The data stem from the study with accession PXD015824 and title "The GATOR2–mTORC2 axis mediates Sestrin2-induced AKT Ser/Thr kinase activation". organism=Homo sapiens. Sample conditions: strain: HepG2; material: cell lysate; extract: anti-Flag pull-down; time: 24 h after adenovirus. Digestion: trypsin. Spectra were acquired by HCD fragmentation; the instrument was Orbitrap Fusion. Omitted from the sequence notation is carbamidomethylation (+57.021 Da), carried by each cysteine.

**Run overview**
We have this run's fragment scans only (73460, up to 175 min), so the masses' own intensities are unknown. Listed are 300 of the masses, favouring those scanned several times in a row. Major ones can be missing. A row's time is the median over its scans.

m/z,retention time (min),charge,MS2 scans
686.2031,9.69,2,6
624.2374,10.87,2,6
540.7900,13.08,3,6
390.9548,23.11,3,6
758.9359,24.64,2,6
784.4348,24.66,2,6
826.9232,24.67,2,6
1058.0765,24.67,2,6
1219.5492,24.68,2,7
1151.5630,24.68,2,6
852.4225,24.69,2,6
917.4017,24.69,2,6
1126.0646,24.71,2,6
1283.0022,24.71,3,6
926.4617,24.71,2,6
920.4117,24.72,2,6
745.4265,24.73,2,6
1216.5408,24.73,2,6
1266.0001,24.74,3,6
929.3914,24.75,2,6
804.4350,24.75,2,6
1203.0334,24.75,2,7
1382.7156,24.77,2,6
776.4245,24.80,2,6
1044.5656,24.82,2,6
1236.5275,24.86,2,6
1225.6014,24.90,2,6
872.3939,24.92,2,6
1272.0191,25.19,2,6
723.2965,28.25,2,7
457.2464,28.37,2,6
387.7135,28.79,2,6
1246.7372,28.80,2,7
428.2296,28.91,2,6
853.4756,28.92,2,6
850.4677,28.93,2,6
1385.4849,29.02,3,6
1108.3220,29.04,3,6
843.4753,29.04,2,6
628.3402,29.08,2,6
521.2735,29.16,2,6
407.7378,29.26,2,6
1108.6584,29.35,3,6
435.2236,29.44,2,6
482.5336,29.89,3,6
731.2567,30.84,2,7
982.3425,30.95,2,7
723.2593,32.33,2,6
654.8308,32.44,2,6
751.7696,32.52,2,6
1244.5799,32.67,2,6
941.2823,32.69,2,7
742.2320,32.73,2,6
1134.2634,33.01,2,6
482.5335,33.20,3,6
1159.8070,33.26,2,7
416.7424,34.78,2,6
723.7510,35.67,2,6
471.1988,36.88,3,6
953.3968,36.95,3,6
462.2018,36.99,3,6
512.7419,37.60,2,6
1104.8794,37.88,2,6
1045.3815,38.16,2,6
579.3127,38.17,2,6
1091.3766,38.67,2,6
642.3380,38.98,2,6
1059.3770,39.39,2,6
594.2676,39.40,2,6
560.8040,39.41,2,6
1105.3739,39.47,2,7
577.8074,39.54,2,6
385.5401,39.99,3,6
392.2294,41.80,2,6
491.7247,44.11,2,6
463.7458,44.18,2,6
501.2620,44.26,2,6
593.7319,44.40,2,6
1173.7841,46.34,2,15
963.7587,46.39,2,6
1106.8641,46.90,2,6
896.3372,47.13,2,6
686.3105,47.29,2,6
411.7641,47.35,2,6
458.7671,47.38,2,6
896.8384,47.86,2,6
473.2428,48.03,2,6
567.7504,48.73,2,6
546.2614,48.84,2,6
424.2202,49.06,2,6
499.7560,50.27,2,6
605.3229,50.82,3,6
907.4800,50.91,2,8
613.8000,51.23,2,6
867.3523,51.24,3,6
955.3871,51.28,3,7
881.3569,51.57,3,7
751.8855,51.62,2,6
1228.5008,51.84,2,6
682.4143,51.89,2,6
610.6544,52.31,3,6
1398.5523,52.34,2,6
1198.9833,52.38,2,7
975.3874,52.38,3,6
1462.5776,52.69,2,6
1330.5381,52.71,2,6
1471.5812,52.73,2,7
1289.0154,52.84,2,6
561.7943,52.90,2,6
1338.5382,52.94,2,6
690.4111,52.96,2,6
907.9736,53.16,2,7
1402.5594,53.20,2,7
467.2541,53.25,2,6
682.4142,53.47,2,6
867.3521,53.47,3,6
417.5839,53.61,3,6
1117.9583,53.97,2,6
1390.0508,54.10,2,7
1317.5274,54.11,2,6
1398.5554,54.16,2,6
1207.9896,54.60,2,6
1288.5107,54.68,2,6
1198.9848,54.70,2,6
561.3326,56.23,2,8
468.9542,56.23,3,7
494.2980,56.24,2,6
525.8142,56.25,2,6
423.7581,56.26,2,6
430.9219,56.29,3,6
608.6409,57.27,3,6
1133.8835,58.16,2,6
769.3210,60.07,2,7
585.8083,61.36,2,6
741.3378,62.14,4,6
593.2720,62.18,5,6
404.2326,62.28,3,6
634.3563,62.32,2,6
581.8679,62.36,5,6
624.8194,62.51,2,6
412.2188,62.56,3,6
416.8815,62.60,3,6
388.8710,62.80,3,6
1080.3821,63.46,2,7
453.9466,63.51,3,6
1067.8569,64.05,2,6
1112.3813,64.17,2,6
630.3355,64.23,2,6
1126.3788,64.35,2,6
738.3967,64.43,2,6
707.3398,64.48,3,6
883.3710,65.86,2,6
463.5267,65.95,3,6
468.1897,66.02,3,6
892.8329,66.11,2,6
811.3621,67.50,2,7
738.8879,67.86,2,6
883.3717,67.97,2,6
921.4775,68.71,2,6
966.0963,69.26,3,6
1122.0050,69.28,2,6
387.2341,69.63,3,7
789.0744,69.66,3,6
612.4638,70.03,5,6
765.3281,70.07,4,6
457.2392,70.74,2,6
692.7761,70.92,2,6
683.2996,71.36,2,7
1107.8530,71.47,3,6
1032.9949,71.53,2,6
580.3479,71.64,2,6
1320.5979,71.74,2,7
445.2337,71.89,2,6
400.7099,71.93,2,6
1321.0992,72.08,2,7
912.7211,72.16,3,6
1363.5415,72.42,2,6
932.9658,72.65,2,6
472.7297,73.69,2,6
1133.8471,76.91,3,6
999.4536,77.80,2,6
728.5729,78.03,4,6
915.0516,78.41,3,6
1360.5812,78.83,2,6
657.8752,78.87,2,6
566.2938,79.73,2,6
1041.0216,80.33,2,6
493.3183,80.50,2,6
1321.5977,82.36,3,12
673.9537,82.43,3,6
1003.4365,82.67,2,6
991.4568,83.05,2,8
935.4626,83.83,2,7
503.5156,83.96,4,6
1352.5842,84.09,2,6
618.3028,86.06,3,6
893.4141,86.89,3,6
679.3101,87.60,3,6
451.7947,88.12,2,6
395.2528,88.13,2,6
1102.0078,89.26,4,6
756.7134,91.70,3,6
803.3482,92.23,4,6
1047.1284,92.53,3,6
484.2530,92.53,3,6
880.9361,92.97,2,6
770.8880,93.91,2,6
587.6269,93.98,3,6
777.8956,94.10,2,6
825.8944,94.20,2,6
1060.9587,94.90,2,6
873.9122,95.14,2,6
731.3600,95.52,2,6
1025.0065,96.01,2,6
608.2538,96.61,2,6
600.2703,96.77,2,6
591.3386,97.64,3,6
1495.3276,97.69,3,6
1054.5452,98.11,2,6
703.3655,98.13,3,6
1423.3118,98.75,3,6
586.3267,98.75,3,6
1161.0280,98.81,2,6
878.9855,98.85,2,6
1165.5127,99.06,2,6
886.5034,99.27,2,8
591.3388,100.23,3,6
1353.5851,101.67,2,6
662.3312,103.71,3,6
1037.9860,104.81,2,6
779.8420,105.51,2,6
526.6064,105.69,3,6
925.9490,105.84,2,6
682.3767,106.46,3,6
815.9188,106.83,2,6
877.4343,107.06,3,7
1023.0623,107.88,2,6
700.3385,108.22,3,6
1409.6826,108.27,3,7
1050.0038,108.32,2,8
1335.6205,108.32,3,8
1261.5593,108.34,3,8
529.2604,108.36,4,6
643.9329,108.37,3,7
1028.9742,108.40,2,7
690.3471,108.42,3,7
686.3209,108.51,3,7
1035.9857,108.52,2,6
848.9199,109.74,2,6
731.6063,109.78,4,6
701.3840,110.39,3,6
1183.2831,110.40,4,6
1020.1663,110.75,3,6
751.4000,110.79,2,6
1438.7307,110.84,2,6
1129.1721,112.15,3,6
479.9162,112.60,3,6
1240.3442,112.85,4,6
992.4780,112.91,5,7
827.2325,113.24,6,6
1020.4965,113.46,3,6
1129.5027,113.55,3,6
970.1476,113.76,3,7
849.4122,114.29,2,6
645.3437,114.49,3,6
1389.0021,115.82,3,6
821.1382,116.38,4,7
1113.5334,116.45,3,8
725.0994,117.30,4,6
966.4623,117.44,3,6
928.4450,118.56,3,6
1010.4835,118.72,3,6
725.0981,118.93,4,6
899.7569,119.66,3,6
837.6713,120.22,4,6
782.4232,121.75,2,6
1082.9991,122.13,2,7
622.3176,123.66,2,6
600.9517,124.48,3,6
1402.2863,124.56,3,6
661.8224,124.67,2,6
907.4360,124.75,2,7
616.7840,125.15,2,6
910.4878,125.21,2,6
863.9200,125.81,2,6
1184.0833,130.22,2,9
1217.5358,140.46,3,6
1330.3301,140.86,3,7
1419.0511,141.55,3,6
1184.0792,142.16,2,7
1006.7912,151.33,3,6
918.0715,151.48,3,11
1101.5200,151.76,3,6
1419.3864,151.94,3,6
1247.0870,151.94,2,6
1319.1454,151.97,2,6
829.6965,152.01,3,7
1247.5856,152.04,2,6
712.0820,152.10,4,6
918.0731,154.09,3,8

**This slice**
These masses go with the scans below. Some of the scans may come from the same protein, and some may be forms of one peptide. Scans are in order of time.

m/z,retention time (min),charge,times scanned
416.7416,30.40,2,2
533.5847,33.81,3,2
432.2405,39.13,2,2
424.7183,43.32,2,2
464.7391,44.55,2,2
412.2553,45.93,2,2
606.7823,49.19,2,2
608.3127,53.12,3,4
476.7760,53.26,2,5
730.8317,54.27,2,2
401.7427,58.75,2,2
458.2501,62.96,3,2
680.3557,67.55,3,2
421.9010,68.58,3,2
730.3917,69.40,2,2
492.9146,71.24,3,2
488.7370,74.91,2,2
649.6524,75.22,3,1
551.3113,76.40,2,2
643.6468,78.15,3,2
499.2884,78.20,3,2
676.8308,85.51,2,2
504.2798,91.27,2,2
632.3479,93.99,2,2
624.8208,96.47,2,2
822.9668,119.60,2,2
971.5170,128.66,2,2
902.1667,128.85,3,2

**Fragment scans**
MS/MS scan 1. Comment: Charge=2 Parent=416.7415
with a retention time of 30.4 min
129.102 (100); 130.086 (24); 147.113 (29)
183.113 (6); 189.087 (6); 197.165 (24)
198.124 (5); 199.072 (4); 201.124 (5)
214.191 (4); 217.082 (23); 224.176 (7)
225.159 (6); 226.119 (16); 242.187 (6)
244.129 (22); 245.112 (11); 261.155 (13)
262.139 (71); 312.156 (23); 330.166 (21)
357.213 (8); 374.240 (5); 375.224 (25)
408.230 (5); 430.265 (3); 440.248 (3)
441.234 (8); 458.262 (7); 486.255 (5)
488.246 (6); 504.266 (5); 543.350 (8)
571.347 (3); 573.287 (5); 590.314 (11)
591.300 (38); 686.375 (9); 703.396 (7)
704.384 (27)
Fragment ions:
mz,ion
147.113,y1 +K
262.139,y2 +D
375.224,y3 +L
504.266,y4 +E
591.300,y5 +S
704.384,y6 +I
242.187,b2 +KI
458.262,b4 +SE
571.347,b5 +L
686.375,b6 +D
129.102,y1-H2O
130.086,y1-NH3
244.129,y2-H2O
245.112,y2-NH3
357.213,y3-H2O
486.255,y4-H2O
573.287,y5-H2O
224.176,b2-H2O
225.159,b2-NH3
440.248,b4-H2O
441.234,b4-NH3
214.191,a2
430.265,a4
543.350,a5
408.230,prec-NH3++
183.113,internal IS-H2O
189.087,internal SE-CO
199.072,internal SE-H2O
201.124,internal IS
217.082,internal SE
312.156,internal ISE-H2O
330.166,internal ISE
Assignment: KISELDK - confident, 99%

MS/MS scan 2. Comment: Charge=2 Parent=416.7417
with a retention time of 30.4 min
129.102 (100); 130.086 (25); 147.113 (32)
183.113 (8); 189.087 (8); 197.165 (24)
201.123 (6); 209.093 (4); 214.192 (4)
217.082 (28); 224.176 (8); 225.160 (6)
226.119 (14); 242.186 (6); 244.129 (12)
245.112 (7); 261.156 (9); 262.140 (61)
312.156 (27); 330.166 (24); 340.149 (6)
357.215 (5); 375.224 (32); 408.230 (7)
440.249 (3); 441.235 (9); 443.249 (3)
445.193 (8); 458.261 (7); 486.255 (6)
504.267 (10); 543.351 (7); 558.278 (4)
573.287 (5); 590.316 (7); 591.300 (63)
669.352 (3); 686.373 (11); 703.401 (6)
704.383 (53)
Same precursor as scan 1 and at about the same time. Shared peaks include that scan's b4, b6, y1, y2, y3, y4, y5 and y6.
Fragment ions:
mz,ion
147.113,y1 +K
262.140,y2 +D
375.224,y3 +L
504.267,y4 +E
591.300,y5 +S
704.383,y6 +I
242.186,b2 +KI
458.261,b4 +SE
686.373,b6 +LD
129.102,y1-H2O
130.086,y1-NH3
244.129,y2-H2O
245.112,y2-NH3
357.215,y3-H2O
486.255,y4-H2O
573.287,y5-H2O
224.176,b2-H2O
225.160,b2-NH3
440.249,b4-H2O
441.235,b4-NH3
669.352,b6-NH3
214.192,a2
408.230,prec-NH3++
183.113,internal IS-H2O
189.087,internal SE-CO
201.123,internal IS
217.082,internal SE
312.156,internal ISE-H2O
330.166,internal ISE
443.249,internal ISEL
445.193,internal SELD
Assignment: KISELDK - confident, 99%

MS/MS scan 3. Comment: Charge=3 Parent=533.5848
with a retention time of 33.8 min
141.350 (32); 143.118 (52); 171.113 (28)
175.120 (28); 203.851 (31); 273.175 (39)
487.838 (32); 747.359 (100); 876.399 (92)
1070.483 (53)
Fragment ions:
mz,ion
175.120,y1 +R
747.359,y6
876.399,y7 +E
1070.483,y9 +GH
171.113,b2 +AV
143.118,a2
Assignment: AVTEQGHELSNEER - probable, 90%

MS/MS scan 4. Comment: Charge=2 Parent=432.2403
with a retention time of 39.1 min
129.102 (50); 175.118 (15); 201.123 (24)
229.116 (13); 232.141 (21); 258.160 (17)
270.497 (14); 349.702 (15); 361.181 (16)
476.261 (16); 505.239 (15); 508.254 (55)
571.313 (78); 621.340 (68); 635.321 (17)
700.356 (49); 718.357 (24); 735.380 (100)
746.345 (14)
Fragment ions:
mz,ion
175.118,y1 +R
232.141,y2 +G
361.181,y3 +E
508.254,y4 +F
621.340,y5 +L
735.380,y6 +N
718.357,y6-NH3
Assignment: KNLFEGR - confident, 99%

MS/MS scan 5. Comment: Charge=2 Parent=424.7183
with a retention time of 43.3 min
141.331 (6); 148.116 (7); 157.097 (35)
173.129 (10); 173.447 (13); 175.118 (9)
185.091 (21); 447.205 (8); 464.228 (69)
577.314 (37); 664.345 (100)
Fragment ions:
mz,ion
175.118,y1 +R
464.228,y4 +GTM
577.314,y5 +L
664.345,y6 +S
185.091,b2 +SP
447.205,y4-NH3
157.097,a2
Assignment: SPSLGTMR - confident, 99%

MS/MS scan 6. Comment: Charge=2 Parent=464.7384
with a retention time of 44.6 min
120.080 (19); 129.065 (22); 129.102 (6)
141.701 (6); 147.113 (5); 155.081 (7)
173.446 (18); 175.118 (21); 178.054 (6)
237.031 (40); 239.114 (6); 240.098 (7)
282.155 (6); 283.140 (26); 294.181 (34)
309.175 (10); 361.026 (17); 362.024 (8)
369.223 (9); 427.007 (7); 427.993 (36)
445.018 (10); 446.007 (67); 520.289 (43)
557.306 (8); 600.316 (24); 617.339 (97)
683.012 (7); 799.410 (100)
Fragment ions: none made
Assignment: no reliable match

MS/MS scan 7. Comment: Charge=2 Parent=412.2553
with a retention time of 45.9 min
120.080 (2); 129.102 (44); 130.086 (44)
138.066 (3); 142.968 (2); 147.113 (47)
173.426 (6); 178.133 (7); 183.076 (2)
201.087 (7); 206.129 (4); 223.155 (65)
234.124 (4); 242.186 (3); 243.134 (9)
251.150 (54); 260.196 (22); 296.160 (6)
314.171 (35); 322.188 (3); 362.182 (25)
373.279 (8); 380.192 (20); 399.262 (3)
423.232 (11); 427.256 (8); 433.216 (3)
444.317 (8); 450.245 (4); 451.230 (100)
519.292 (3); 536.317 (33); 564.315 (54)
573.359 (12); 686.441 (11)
Fragment ions:
mz,ion
147.113,y1 +K
260.196,y2 +L
373.279,y3 +L
444.317,y4 +A
573.359,y5 +E
686.441,y6 +L
251.150,b2 +HL
380.192,b3 +E
451.230,b4 +A
564.315,b5 +L
129.102,y1-H2O
130.086,y1-NH3
242.186,y2-H2O
362.182,b3-H2O
433.216,b4-H2O
223.155,a2
423.232,a4
536.317,a5
183.076,internal EA-H2O
201.087,internal EA
243.134,internal LE
296.160,internal LEA-H2O
314.171,internal LEA
427.256,internal LEAL
Assignment: HLEALLK - possible, 50% / HIEALLK - possible, 50%
These differ only by I and L, which have the same mass.

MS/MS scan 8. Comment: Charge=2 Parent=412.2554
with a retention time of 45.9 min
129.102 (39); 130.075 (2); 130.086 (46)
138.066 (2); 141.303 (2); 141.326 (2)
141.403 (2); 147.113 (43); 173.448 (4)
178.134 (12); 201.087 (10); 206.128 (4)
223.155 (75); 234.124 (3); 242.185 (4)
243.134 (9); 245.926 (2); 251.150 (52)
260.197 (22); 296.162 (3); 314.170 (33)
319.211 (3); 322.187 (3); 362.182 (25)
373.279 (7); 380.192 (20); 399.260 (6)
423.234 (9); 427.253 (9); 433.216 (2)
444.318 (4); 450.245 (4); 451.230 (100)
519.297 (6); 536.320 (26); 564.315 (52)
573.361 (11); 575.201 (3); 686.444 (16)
Fragment ions:
mz,ion
147.113,y1 +K
260.197,y2 +L
373.279,y3 +L
444.318,y4 +A
573.361,y5 +E
686.444,y6 +L
251.150,b2 +HL
380.192,b3 +E
451.230,b4 +A
564.315,b5 +L
129.102,y1-H2O
130.086,y1-NH3
242.185,y2-H2O
362.182,b3-H2O
433.216,b4-H2O
223.155,a2
423.234,a4
536.320,a5
201.087,internal EA
243.134,internal LE
296.162,internal LEA-H2O
314.170,internal LEA
427.253,internal LEAL
Assignment: HLEALLK - possible, 50% / HIEALLK - possible, 50%
These differ only by I and L, which have the same mass.

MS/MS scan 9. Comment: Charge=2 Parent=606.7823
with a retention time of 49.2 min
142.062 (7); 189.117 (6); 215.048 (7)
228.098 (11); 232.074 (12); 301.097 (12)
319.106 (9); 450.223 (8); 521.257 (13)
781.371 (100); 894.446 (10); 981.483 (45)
Fragment ions:
mz,ion
781.371,y7
894.446,y8 +L
981.483,y9 +S
232.074,b2 +AC
319.106,b3 +S
301.097,b3-H2O
Assignment: ACSLAKTAFDE - probable, 85%

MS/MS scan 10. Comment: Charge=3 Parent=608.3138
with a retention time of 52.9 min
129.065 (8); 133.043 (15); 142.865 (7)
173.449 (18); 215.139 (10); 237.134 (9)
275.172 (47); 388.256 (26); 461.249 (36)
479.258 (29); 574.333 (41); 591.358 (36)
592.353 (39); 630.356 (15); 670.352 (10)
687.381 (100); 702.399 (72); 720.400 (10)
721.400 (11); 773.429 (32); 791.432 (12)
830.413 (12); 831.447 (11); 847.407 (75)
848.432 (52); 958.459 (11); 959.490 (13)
Fragment ions:
mz,ion
275.172,y3 +GAK
388.256,y4 +I
630.356,y6 +NQ
687.381,y7 +G
847.407,y8 +C
479.258,b4
592.353,b5 +I
720.400,b6 +Q
791.432,b7 +A
670.352,y7-NH3
958.459,y9-NH3
461.249,b4-H2O
574.333,b5-H2O
702.399,b6-H2O
773.429,b7-H2O
831.447,b8-NH3
959.490,b9-NH3
830.413,b16-NH3++
215.139,a2
129.065,internal AG
237.134,internal VH
133.043,imm C(cam)
Assignment: EIVHIQAGQCGNQIGAK - possible, 50% / EIVHLQAGQCGNQIGAK - possible, 50%
These differ only by I and L, which have the same mass.

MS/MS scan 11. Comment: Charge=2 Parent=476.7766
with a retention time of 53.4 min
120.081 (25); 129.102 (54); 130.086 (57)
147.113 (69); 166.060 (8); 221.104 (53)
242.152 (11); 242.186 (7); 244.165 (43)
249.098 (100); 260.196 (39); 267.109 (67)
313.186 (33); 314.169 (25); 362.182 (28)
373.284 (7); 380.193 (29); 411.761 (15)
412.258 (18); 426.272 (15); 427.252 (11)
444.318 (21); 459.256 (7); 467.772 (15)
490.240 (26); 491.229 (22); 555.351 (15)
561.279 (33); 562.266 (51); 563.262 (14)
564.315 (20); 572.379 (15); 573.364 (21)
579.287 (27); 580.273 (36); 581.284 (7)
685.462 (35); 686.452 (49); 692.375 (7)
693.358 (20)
Fragment ions:
mz,ion
147.113,y1 +K
260.196,y2 +L
373.284,y3 +L
444.318,y4 +A
573.364,y5 +E
686.452,y6 +L
412.258,y7++ +H
267.109,b2 +EH
380.193,b3 +L
580.273,b5 +EA
693.358,b6 +L
129.102,y1-H2O
130.086,y1-NH3
242.186,y2-H2O
555.351,y5-H2O
249.098,b2-H2O
362.182,b3-H2O
491.229,b4-H2O
562.266,b5-H2O
467.772,prec-H2O++
314.169,internal LEA
427.252,internal LEAL
Assignment: EHLEALLK - confident, 99%

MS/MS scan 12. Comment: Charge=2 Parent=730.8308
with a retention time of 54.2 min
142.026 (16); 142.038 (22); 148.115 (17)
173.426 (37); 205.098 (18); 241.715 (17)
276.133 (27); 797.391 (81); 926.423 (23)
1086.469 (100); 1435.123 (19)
Fragment ions:
mz,ion
797.391,y8
926.423,y9 +E
1086.469,y10 +C
205.098,b2 +FG
276.133,b3 +A
Assignment: FGAVCEPNAEGPGR - probable, 90%

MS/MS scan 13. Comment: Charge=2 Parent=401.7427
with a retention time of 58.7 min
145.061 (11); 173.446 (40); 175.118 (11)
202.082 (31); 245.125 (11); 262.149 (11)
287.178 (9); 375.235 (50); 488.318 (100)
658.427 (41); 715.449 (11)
Fragment ions:
mz,ion
175.118,y1 +R
262.149,y2 +S
375.235,y3 +L
488.318,y4 +L
658.427,y6 +GL
715.449,y7 +G
145.061,b2 +SG
202.082,b3 +G
245.125,y2-NH3
Assignment: SGGLLLSR - confident, 99%

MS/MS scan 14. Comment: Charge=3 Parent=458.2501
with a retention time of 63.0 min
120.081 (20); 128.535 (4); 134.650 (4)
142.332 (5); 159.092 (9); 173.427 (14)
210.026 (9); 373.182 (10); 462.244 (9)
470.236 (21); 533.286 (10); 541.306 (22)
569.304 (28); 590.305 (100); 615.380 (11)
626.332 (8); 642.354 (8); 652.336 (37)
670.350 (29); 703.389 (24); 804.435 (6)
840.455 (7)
Fragment ions:
mz,ion
462.244,y3 +WTR
533.286,y4 +A
590.305,y5 +G
703.389,y6 +L
804.435,y7 +T
373.182,b3 +SRE
470.236,b4 +P
569.304,b5 +V
670.350,b6 +T
840.455,b8 +LG
652.336,b6-H2O
541.306,a5
642.354,a6
159.092,imm W
Assignment: SREPVTLGAWTR - confident, 99%

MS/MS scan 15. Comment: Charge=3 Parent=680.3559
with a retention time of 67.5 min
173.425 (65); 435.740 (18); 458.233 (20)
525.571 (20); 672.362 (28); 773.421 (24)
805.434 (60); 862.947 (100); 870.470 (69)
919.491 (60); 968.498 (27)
Fragment ions:
mz,ion
458.233,y4
672.362,y6 +LT
773.421,y7 +T
870.470,y8 +P
435.740,y8++
805.434,y16++
862.947,y17++ +D
919.491,y18++ +L
Assignment: NSLDASRPAGLSPTLTPGER - probable, 90%

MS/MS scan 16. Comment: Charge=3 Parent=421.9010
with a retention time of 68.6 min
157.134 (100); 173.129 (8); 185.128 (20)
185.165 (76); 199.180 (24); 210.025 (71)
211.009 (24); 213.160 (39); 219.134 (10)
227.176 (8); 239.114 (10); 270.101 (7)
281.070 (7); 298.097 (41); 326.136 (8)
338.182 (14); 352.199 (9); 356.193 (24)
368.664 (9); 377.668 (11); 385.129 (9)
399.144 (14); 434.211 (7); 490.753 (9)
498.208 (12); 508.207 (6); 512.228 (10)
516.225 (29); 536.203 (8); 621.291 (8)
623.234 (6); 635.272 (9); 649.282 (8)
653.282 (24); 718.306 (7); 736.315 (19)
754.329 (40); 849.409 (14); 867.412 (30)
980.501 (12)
Fragment ions:
mz,ion
338.182,y2 +YR
754.329,y6
377.668,y6++
867.412,y7 +I
434.211,y7++
980.501,y8 +L
490.753,y8++
Assignment: VALLIGNMNYR - probable, 90%

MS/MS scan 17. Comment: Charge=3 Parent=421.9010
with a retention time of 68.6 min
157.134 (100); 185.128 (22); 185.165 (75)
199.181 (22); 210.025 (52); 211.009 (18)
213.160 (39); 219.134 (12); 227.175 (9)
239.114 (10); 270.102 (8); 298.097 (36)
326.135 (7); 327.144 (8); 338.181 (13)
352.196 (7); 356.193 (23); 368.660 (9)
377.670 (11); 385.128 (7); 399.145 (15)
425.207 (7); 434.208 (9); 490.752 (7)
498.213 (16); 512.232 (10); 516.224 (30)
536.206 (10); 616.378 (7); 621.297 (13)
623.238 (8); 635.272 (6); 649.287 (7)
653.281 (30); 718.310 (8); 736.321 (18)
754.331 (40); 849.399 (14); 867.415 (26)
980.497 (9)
The same precursor as scan 16 and at about the same time. Recurring here: that scan's y2, y6, y6++, y7, y7++, y8 and y8++.
Fragment ions:
mz,ion
338.181,y2 +YR
754.331,y6
377.670,y6++
867.415,y7 +I
434.208,y7++
980.497,y8 +L
490.752,y8++
Assignment: VALLIGNMNYR - probable, 90%

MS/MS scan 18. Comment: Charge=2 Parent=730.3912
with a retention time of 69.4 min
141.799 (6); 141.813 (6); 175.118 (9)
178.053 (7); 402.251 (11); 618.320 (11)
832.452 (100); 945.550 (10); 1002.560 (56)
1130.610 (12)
Fragment ions:
mz,ion
175.118,y1 +R
402.251,y3 +VQ
618.320,y5 +TD
832.452,y7 +TL
945.550,y8 +I
1002.560,y9 +G
1130.610,y10 +Q
Assignment: VTEQGITLTDVQR - confident, 99%

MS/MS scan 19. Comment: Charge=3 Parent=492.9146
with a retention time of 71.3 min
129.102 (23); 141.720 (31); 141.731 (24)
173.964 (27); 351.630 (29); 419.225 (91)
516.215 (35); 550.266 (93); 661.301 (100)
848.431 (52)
Fragment ions:
mz,ion
419.225,y4
550.266,y5 +M
848.431,y8 +GLQ
516.215,b5
129.102,y1-H2O
661.301,y6-NH3
Assignment: AGQCVIGLQMGTNK - probable, 90%

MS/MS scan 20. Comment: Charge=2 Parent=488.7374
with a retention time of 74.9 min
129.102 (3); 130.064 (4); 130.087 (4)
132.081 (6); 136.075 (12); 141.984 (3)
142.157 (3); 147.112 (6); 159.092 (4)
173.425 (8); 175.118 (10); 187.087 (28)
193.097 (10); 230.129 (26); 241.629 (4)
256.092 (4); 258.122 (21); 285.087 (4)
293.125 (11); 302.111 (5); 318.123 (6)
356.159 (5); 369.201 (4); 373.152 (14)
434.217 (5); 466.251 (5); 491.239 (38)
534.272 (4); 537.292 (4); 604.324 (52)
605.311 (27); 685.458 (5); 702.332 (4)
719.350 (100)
Fragment ions:
mz,ion
175.118,y1 +R
434.217,y3 +VC
491.239,y4 +G
604.324,y5 +L
719.350,y6 +D
258.122,b2 +AW
373.152,b3 +D
318.123,y2-NH3
702.332,y6-NH3
230.129,a2
302.111,internal WD
159.092,imm W
Assignment: AWDLGVCR - confident, 99%

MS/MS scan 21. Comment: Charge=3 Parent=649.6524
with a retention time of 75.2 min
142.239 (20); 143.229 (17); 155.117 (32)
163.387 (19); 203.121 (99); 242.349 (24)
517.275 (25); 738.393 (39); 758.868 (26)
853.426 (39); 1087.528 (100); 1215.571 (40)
Fragment ions:
mz,ion
738.393,y6
853.426,y7 +D
1087.528,y9 +SF
1215.571,y10 +Q
758.868,y13++ +STI
203.121,a2
Assignment: VMAESTIQSFDAINHQR - probable, 90%

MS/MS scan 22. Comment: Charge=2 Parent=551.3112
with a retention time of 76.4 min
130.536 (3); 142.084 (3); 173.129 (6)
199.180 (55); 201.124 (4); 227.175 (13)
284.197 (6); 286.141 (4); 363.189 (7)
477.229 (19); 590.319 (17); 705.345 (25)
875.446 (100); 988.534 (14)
Fragment ions:
mz,ion
363.189,y3 +SEK
477.229,y4 +N
590.319,y5 +I
705.345,y6 +D
875.446,y8 +GI
988.534,y9 +I
227.175,b2 +II
284.197,b3 +G
199.180,a2
286.141,internal GID
Assignment: IIGIDINSEK - confident, 99%

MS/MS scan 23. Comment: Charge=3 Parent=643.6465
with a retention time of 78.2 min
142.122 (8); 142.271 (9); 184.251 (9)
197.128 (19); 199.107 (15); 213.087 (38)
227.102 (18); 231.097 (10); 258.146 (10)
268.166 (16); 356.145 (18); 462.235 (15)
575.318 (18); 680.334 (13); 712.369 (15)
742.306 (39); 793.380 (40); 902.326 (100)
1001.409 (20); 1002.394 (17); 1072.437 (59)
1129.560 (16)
Fragment ions:
mz,ion
462.235,y3 +WEK
575.318,y4 +L
712.369,y5 +H
1129.560,y10
680.334,y12++ +ET
793.380,y14++ +PE
231.097,b2 +ET
258.146,y2-H2O
213.087,b2-H2O
356.145,internal PEE
Assignment: ETIPEETASSTAHLWEK - probable, 90%

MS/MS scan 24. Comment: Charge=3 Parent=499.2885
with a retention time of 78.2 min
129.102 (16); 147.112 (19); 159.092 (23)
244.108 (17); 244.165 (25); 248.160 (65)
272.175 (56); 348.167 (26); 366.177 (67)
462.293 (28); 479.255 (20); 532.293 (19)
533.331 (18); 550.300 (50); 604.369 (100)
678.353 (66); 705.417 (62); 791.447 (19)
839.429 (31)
Fragment ions:
mz,ion
147.112,y1 +K
248.160,y2 +T
462.293,y4 +TL
533.331,y5 +A
604.369,y6 +A
705.417,y7 +T
366.177,b3 +EVH
479.255,b4 +L
550.300,b5 +A
678.353,b6 +Q
791.447,b7 +L
129.102,y1-H2O
348.167,b3-H2O
532.293,b5-H2O
Assignment: EVHLAQLTAATLTK - confident, 99%

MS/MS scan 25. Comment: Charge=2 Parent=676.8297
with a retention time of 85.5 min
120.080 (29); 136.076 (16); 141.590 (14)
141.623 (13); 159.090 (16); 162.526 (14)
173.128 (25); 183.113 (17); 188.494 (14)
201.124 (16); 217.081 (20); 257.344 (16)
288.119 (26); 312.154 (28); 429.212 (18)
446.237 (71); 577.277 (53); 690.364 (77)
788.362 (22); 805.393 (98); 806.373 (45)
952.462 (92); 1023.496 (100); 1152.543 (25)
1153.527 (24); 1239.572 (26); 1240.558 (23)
Fragment ions:
mz,ion
446.237,y4
577.277,y5 +M
690.364,y6 +L
805.393,y7 +D
952.462,y8 +F
1023.496,y9 +A
1152.543,y10 +E
1239.572,y11 +S
201.124,b2 +IS
429.212,y4-NH3
788.362,y7-NH3
183.113,b2-H2O
312.154,b3-H2O
173.128,a2
217.081,internal SE
288.119,internal SEA
120.080,imm F
Assignment: ISEAFDLMNQGK - confident, 99%

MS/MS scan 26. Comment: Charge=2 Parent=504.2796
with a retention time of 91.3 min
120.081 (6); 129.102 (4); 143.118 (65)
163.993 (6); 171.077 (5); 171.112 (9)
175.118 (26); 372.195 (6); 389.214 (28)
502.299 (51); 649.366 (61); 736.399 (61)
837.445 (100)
Fragment ions:
mz,ion
175.118,y1 +R
389.214,y3 +VD
502.299,y4 +L
649.366,y5 +F
736.399,y6 +S
837.445,y7 +T
171.112,b2 +GI
143.118,a2
120.081,imm F
Assignment: GITSFLVDR - confident, 99%

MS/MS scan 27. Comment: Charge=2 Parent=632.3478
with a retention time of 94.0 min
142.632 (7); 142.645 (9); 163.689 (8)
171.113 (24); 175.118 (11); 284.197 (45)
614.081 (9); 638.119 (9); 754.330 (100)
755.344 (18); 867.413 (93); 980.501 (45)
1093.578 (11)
Same neutral mass as scan 16, at another charge, but 25 min later. Shared peaks include that scan's y6, y7 and y8.
Fragment ions:
mz,ion
175.118,y1 +R
754.330,y6
867.413,y7 +I
980.501,y8 +L
1093.578,y9 +L
171.113,b2 +VA
284.197,b3 +L
Assignment: VALLIGNMNYR - confident, 99%

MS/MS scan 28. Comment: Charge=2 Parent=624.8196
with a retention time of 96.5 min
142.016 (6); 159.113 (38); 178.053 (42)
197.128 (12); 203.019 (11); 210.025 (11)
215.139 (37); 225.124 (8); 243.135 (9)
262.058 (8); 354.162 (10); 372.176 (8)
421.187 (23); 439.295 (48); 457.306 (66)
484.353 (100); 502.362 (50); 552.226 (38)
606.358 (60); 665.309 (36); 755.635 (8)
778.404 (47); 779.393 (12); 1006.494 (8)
Fragment ions:
mz,ion
421.187,y3 +CNK
552.226,y4 +M
665.309,y5 +L
778.404,y6 +L
1006.494,y8 +EV
243.135,b2 +EL
372.176,b3 +E
225.124,b2-H2O
354.162,b3-H2O
215.139,a2
Assignment: ELEVLLMCNK - confident, 99%

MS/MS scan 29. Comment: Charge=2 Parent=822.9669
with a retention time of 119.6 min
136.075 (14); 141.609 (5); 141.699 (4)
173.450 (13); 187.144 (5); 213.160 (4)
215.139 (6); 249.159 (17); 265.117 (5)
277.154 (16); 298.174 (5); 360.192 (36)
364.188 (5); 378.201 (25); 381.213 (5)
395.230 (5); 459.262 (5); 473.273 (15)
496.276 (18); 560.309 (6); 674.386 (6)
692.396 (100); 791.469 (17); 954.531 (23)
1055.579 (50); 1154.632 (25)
Fragment ions:
mz,ion
395.230,y3 +TFK
496.276,y4 +T
692.396,y6 +PV
791.469,y7 +V
954.531,y8 +Y
1055.579,y9 +T
1154.632,y10 +V
277.154,b2 +LY
378.201,b3 +T
674.386,y6-H2O
360.192,b3-H2O
473.273,b4-H2O
249.159,a2
187.144,internal TL-CO
213.160,internal LV
215.139,internal TL
265.117,internal YT
298.174,internal PVT
364.188,internal VTY
459.262,internal YVPV
136.075,imm Y
Assignment: LYTLVTYVPVTTFK - confident, 99%

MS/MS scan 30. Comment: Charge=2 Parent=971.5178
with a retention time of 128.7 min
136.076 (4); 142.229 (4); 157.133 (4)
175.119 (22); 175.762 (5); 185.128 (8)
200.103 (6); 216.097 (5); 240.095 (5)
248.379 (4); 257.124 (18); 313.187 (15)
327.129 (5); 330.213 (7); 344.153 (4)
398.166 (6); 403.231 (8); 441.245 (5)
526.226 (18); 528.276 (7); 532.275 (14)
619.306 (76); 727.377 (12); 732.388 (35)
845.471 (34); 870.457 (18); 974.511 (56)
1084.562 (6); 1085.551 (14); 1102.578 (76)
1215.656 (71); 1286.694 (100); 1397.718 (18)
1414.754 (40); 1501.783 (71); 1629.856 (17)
Fragment ions:
mz,ion
175.119,y1 +R
403.231,y3 +LD
532.275,y4 +E
619.306,y5 +S
732.388,y6 +I
845.471,y7 +L
974.511,y8 +E
1102.578,y9 +Q
1215.656,y10 +L
1286.694,y11 +A
1414.754,y12 +Q
1501.783,y13 +S
1629.856,y14 +Q
185.128,b2 +LA
313.187,b3 +Q
441.245,b4 +Q
528.276,b5 +S
727.377,b7 +QA
1084.562,y9-H2O
1085.551,y9-NH3
1397.718,y12-NH3
870.457,y15-H2O++
157.133,a2
200.103,internal AQ
216.097,internal QS
257.124,internal QQ
344.153,internal QQS
Assignment: LAQQSQALQELISELDR - confident, 99%

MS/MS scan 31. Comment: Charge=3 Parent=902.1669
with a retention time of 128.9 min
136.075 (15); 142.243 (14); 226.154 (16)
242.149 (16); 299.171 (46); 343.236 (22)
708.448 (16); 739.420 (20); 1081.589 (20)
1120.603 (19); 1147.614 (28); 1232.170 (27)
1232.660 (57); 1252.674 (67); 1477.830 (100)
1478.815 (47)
Fragment ions:
mz,ion
343.236,y3 +PVK
1252.674,y12
1477.830,y14 +PK
739.420,y14++
1081.589,y20++
1232.170,y23++ +GIM
242.149,b2 +LQ
299.171,b3 +G
226.154,internal PK
Assignment: LQGIMELIESIPKPEPVTEVSAPVK - probable, 90%

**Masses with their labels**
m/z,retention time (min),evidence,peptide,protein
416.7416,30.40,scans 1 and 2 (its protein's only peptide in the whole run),KISELDK,TPH2 (rests on one peptide)
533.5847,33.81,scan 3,AVTEQGHELSNEER,YWHAB
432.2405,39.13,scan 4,KNLFEGR,PEG3
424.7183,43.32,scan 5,SPSLGTMR,FN3K
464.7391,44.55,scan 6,unknown,-
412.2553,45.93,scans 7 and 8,HLEALLK (I or L uncertain),COG6 (or a close relative)
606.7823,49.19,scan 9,ACSLAKTAFDE,YWHAB (or a close relative)
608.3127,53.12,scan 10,EIVHIQAGQCGNQIGAK (I or L uncertain),TUBB4B (or a close relative)
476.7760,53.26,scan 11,EHLEALLK,COG6
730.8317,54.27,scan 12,FGAVCEPNAEGPGR,AGRN
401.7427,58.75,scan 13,SGGLLLSR,TNS4
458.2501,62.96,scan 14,SREPVTLGAWTR,AGRN
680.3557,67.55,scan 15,NSLDASRPAGLSPTLTPGER,VGLL4 (or a close relative)
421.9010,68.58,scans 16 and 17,VALLIGNMNYR,MALT1
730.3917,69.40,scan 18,VTEQGITLTDVQR,TNS4
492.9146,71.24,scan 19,AGQCVIGLQMGTNK,CNN2
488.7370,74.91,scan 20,AWDLGVCR,TRIM21
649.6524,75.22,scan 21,VMAESTIQSFDAINHQR,PEG3
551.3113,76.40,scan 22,IIGIDINSEK,ADH4
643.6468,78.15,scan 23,ETIPEETASSTAHLWEK,VPS13A
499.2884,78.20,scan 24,EVHLAQLTAATLTK,VPS13A
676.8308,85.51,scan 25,ISEAFDLMNQGK,ADH4
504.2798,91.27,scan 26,GITSFLVDR,ACADSB
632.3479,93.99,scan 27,VALLIGNMNYR,MALT1
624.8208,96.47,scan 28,ELEVLLMCNK,RPL32
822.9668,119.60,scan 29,LYTLVTYVPVTTFK,RPL31
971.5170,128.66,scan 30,LAQQSQALQELISELDR,TRIM21
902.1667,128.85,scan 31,LQGIMELIESIPKPEPVTEVSAPVK,VPS13A

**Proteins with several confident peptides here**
- Scans 3 and 9: 2 peptides of 14-3-3 protein beta/alpha (YWHAB, P31946). These scans cover residues 30-43 and 190-200 of its 246 residues. 1 of the peptides could also come from a close relative.
- Scans 4 and 21: 2 peptides of Paternally-expressed gene 3 protein (PEG3, Q9GZU2). These scans cover residues 710-716 and 801-817 of its 1588 residues.
- Scans 7, 8 and 11: 2 peptides of Conserved oligomeric Golgi complex subunit 6 (COG6, Q9Y2V7). These scans cover residues 324-331 of its 657 residues. 1 of the peptides could also come from a close relative.
- Scans 12 and 14: 2 peptides of Agrin (AGRN, O00468). These scans cover residues 179-192 and 1715-1726 of its 2068 residues.
- Scans 13 and 18: 2 peptides of Tensin-4 (TNS4, Q8IZW8). These scans cover residues 181-188 and 624-636 of its 715 residues.
- Scans 20 and 30: 2 peptides of E3 ubiquitin-protein ligase TRIM21 (TRIM21, P19474). These scans cover residues 218-234 and 353-360 of its 475 residues.
- Scans 22 and 25: 2 peptides of All-trans-retinol dehydrogenase [NAD(+)] ADH4 (ADH4, P08319). These scans cover residues 225-234 and 361-372 of its 380 residues.
- Scans 23, 24 and 31: 3 peptides of Intermembrane lipid transfer protein VPS13A (VPS13A, Q96RL7). These scans cover residues 610-623, 782-806 and 1673-1689 of its 3174 residues.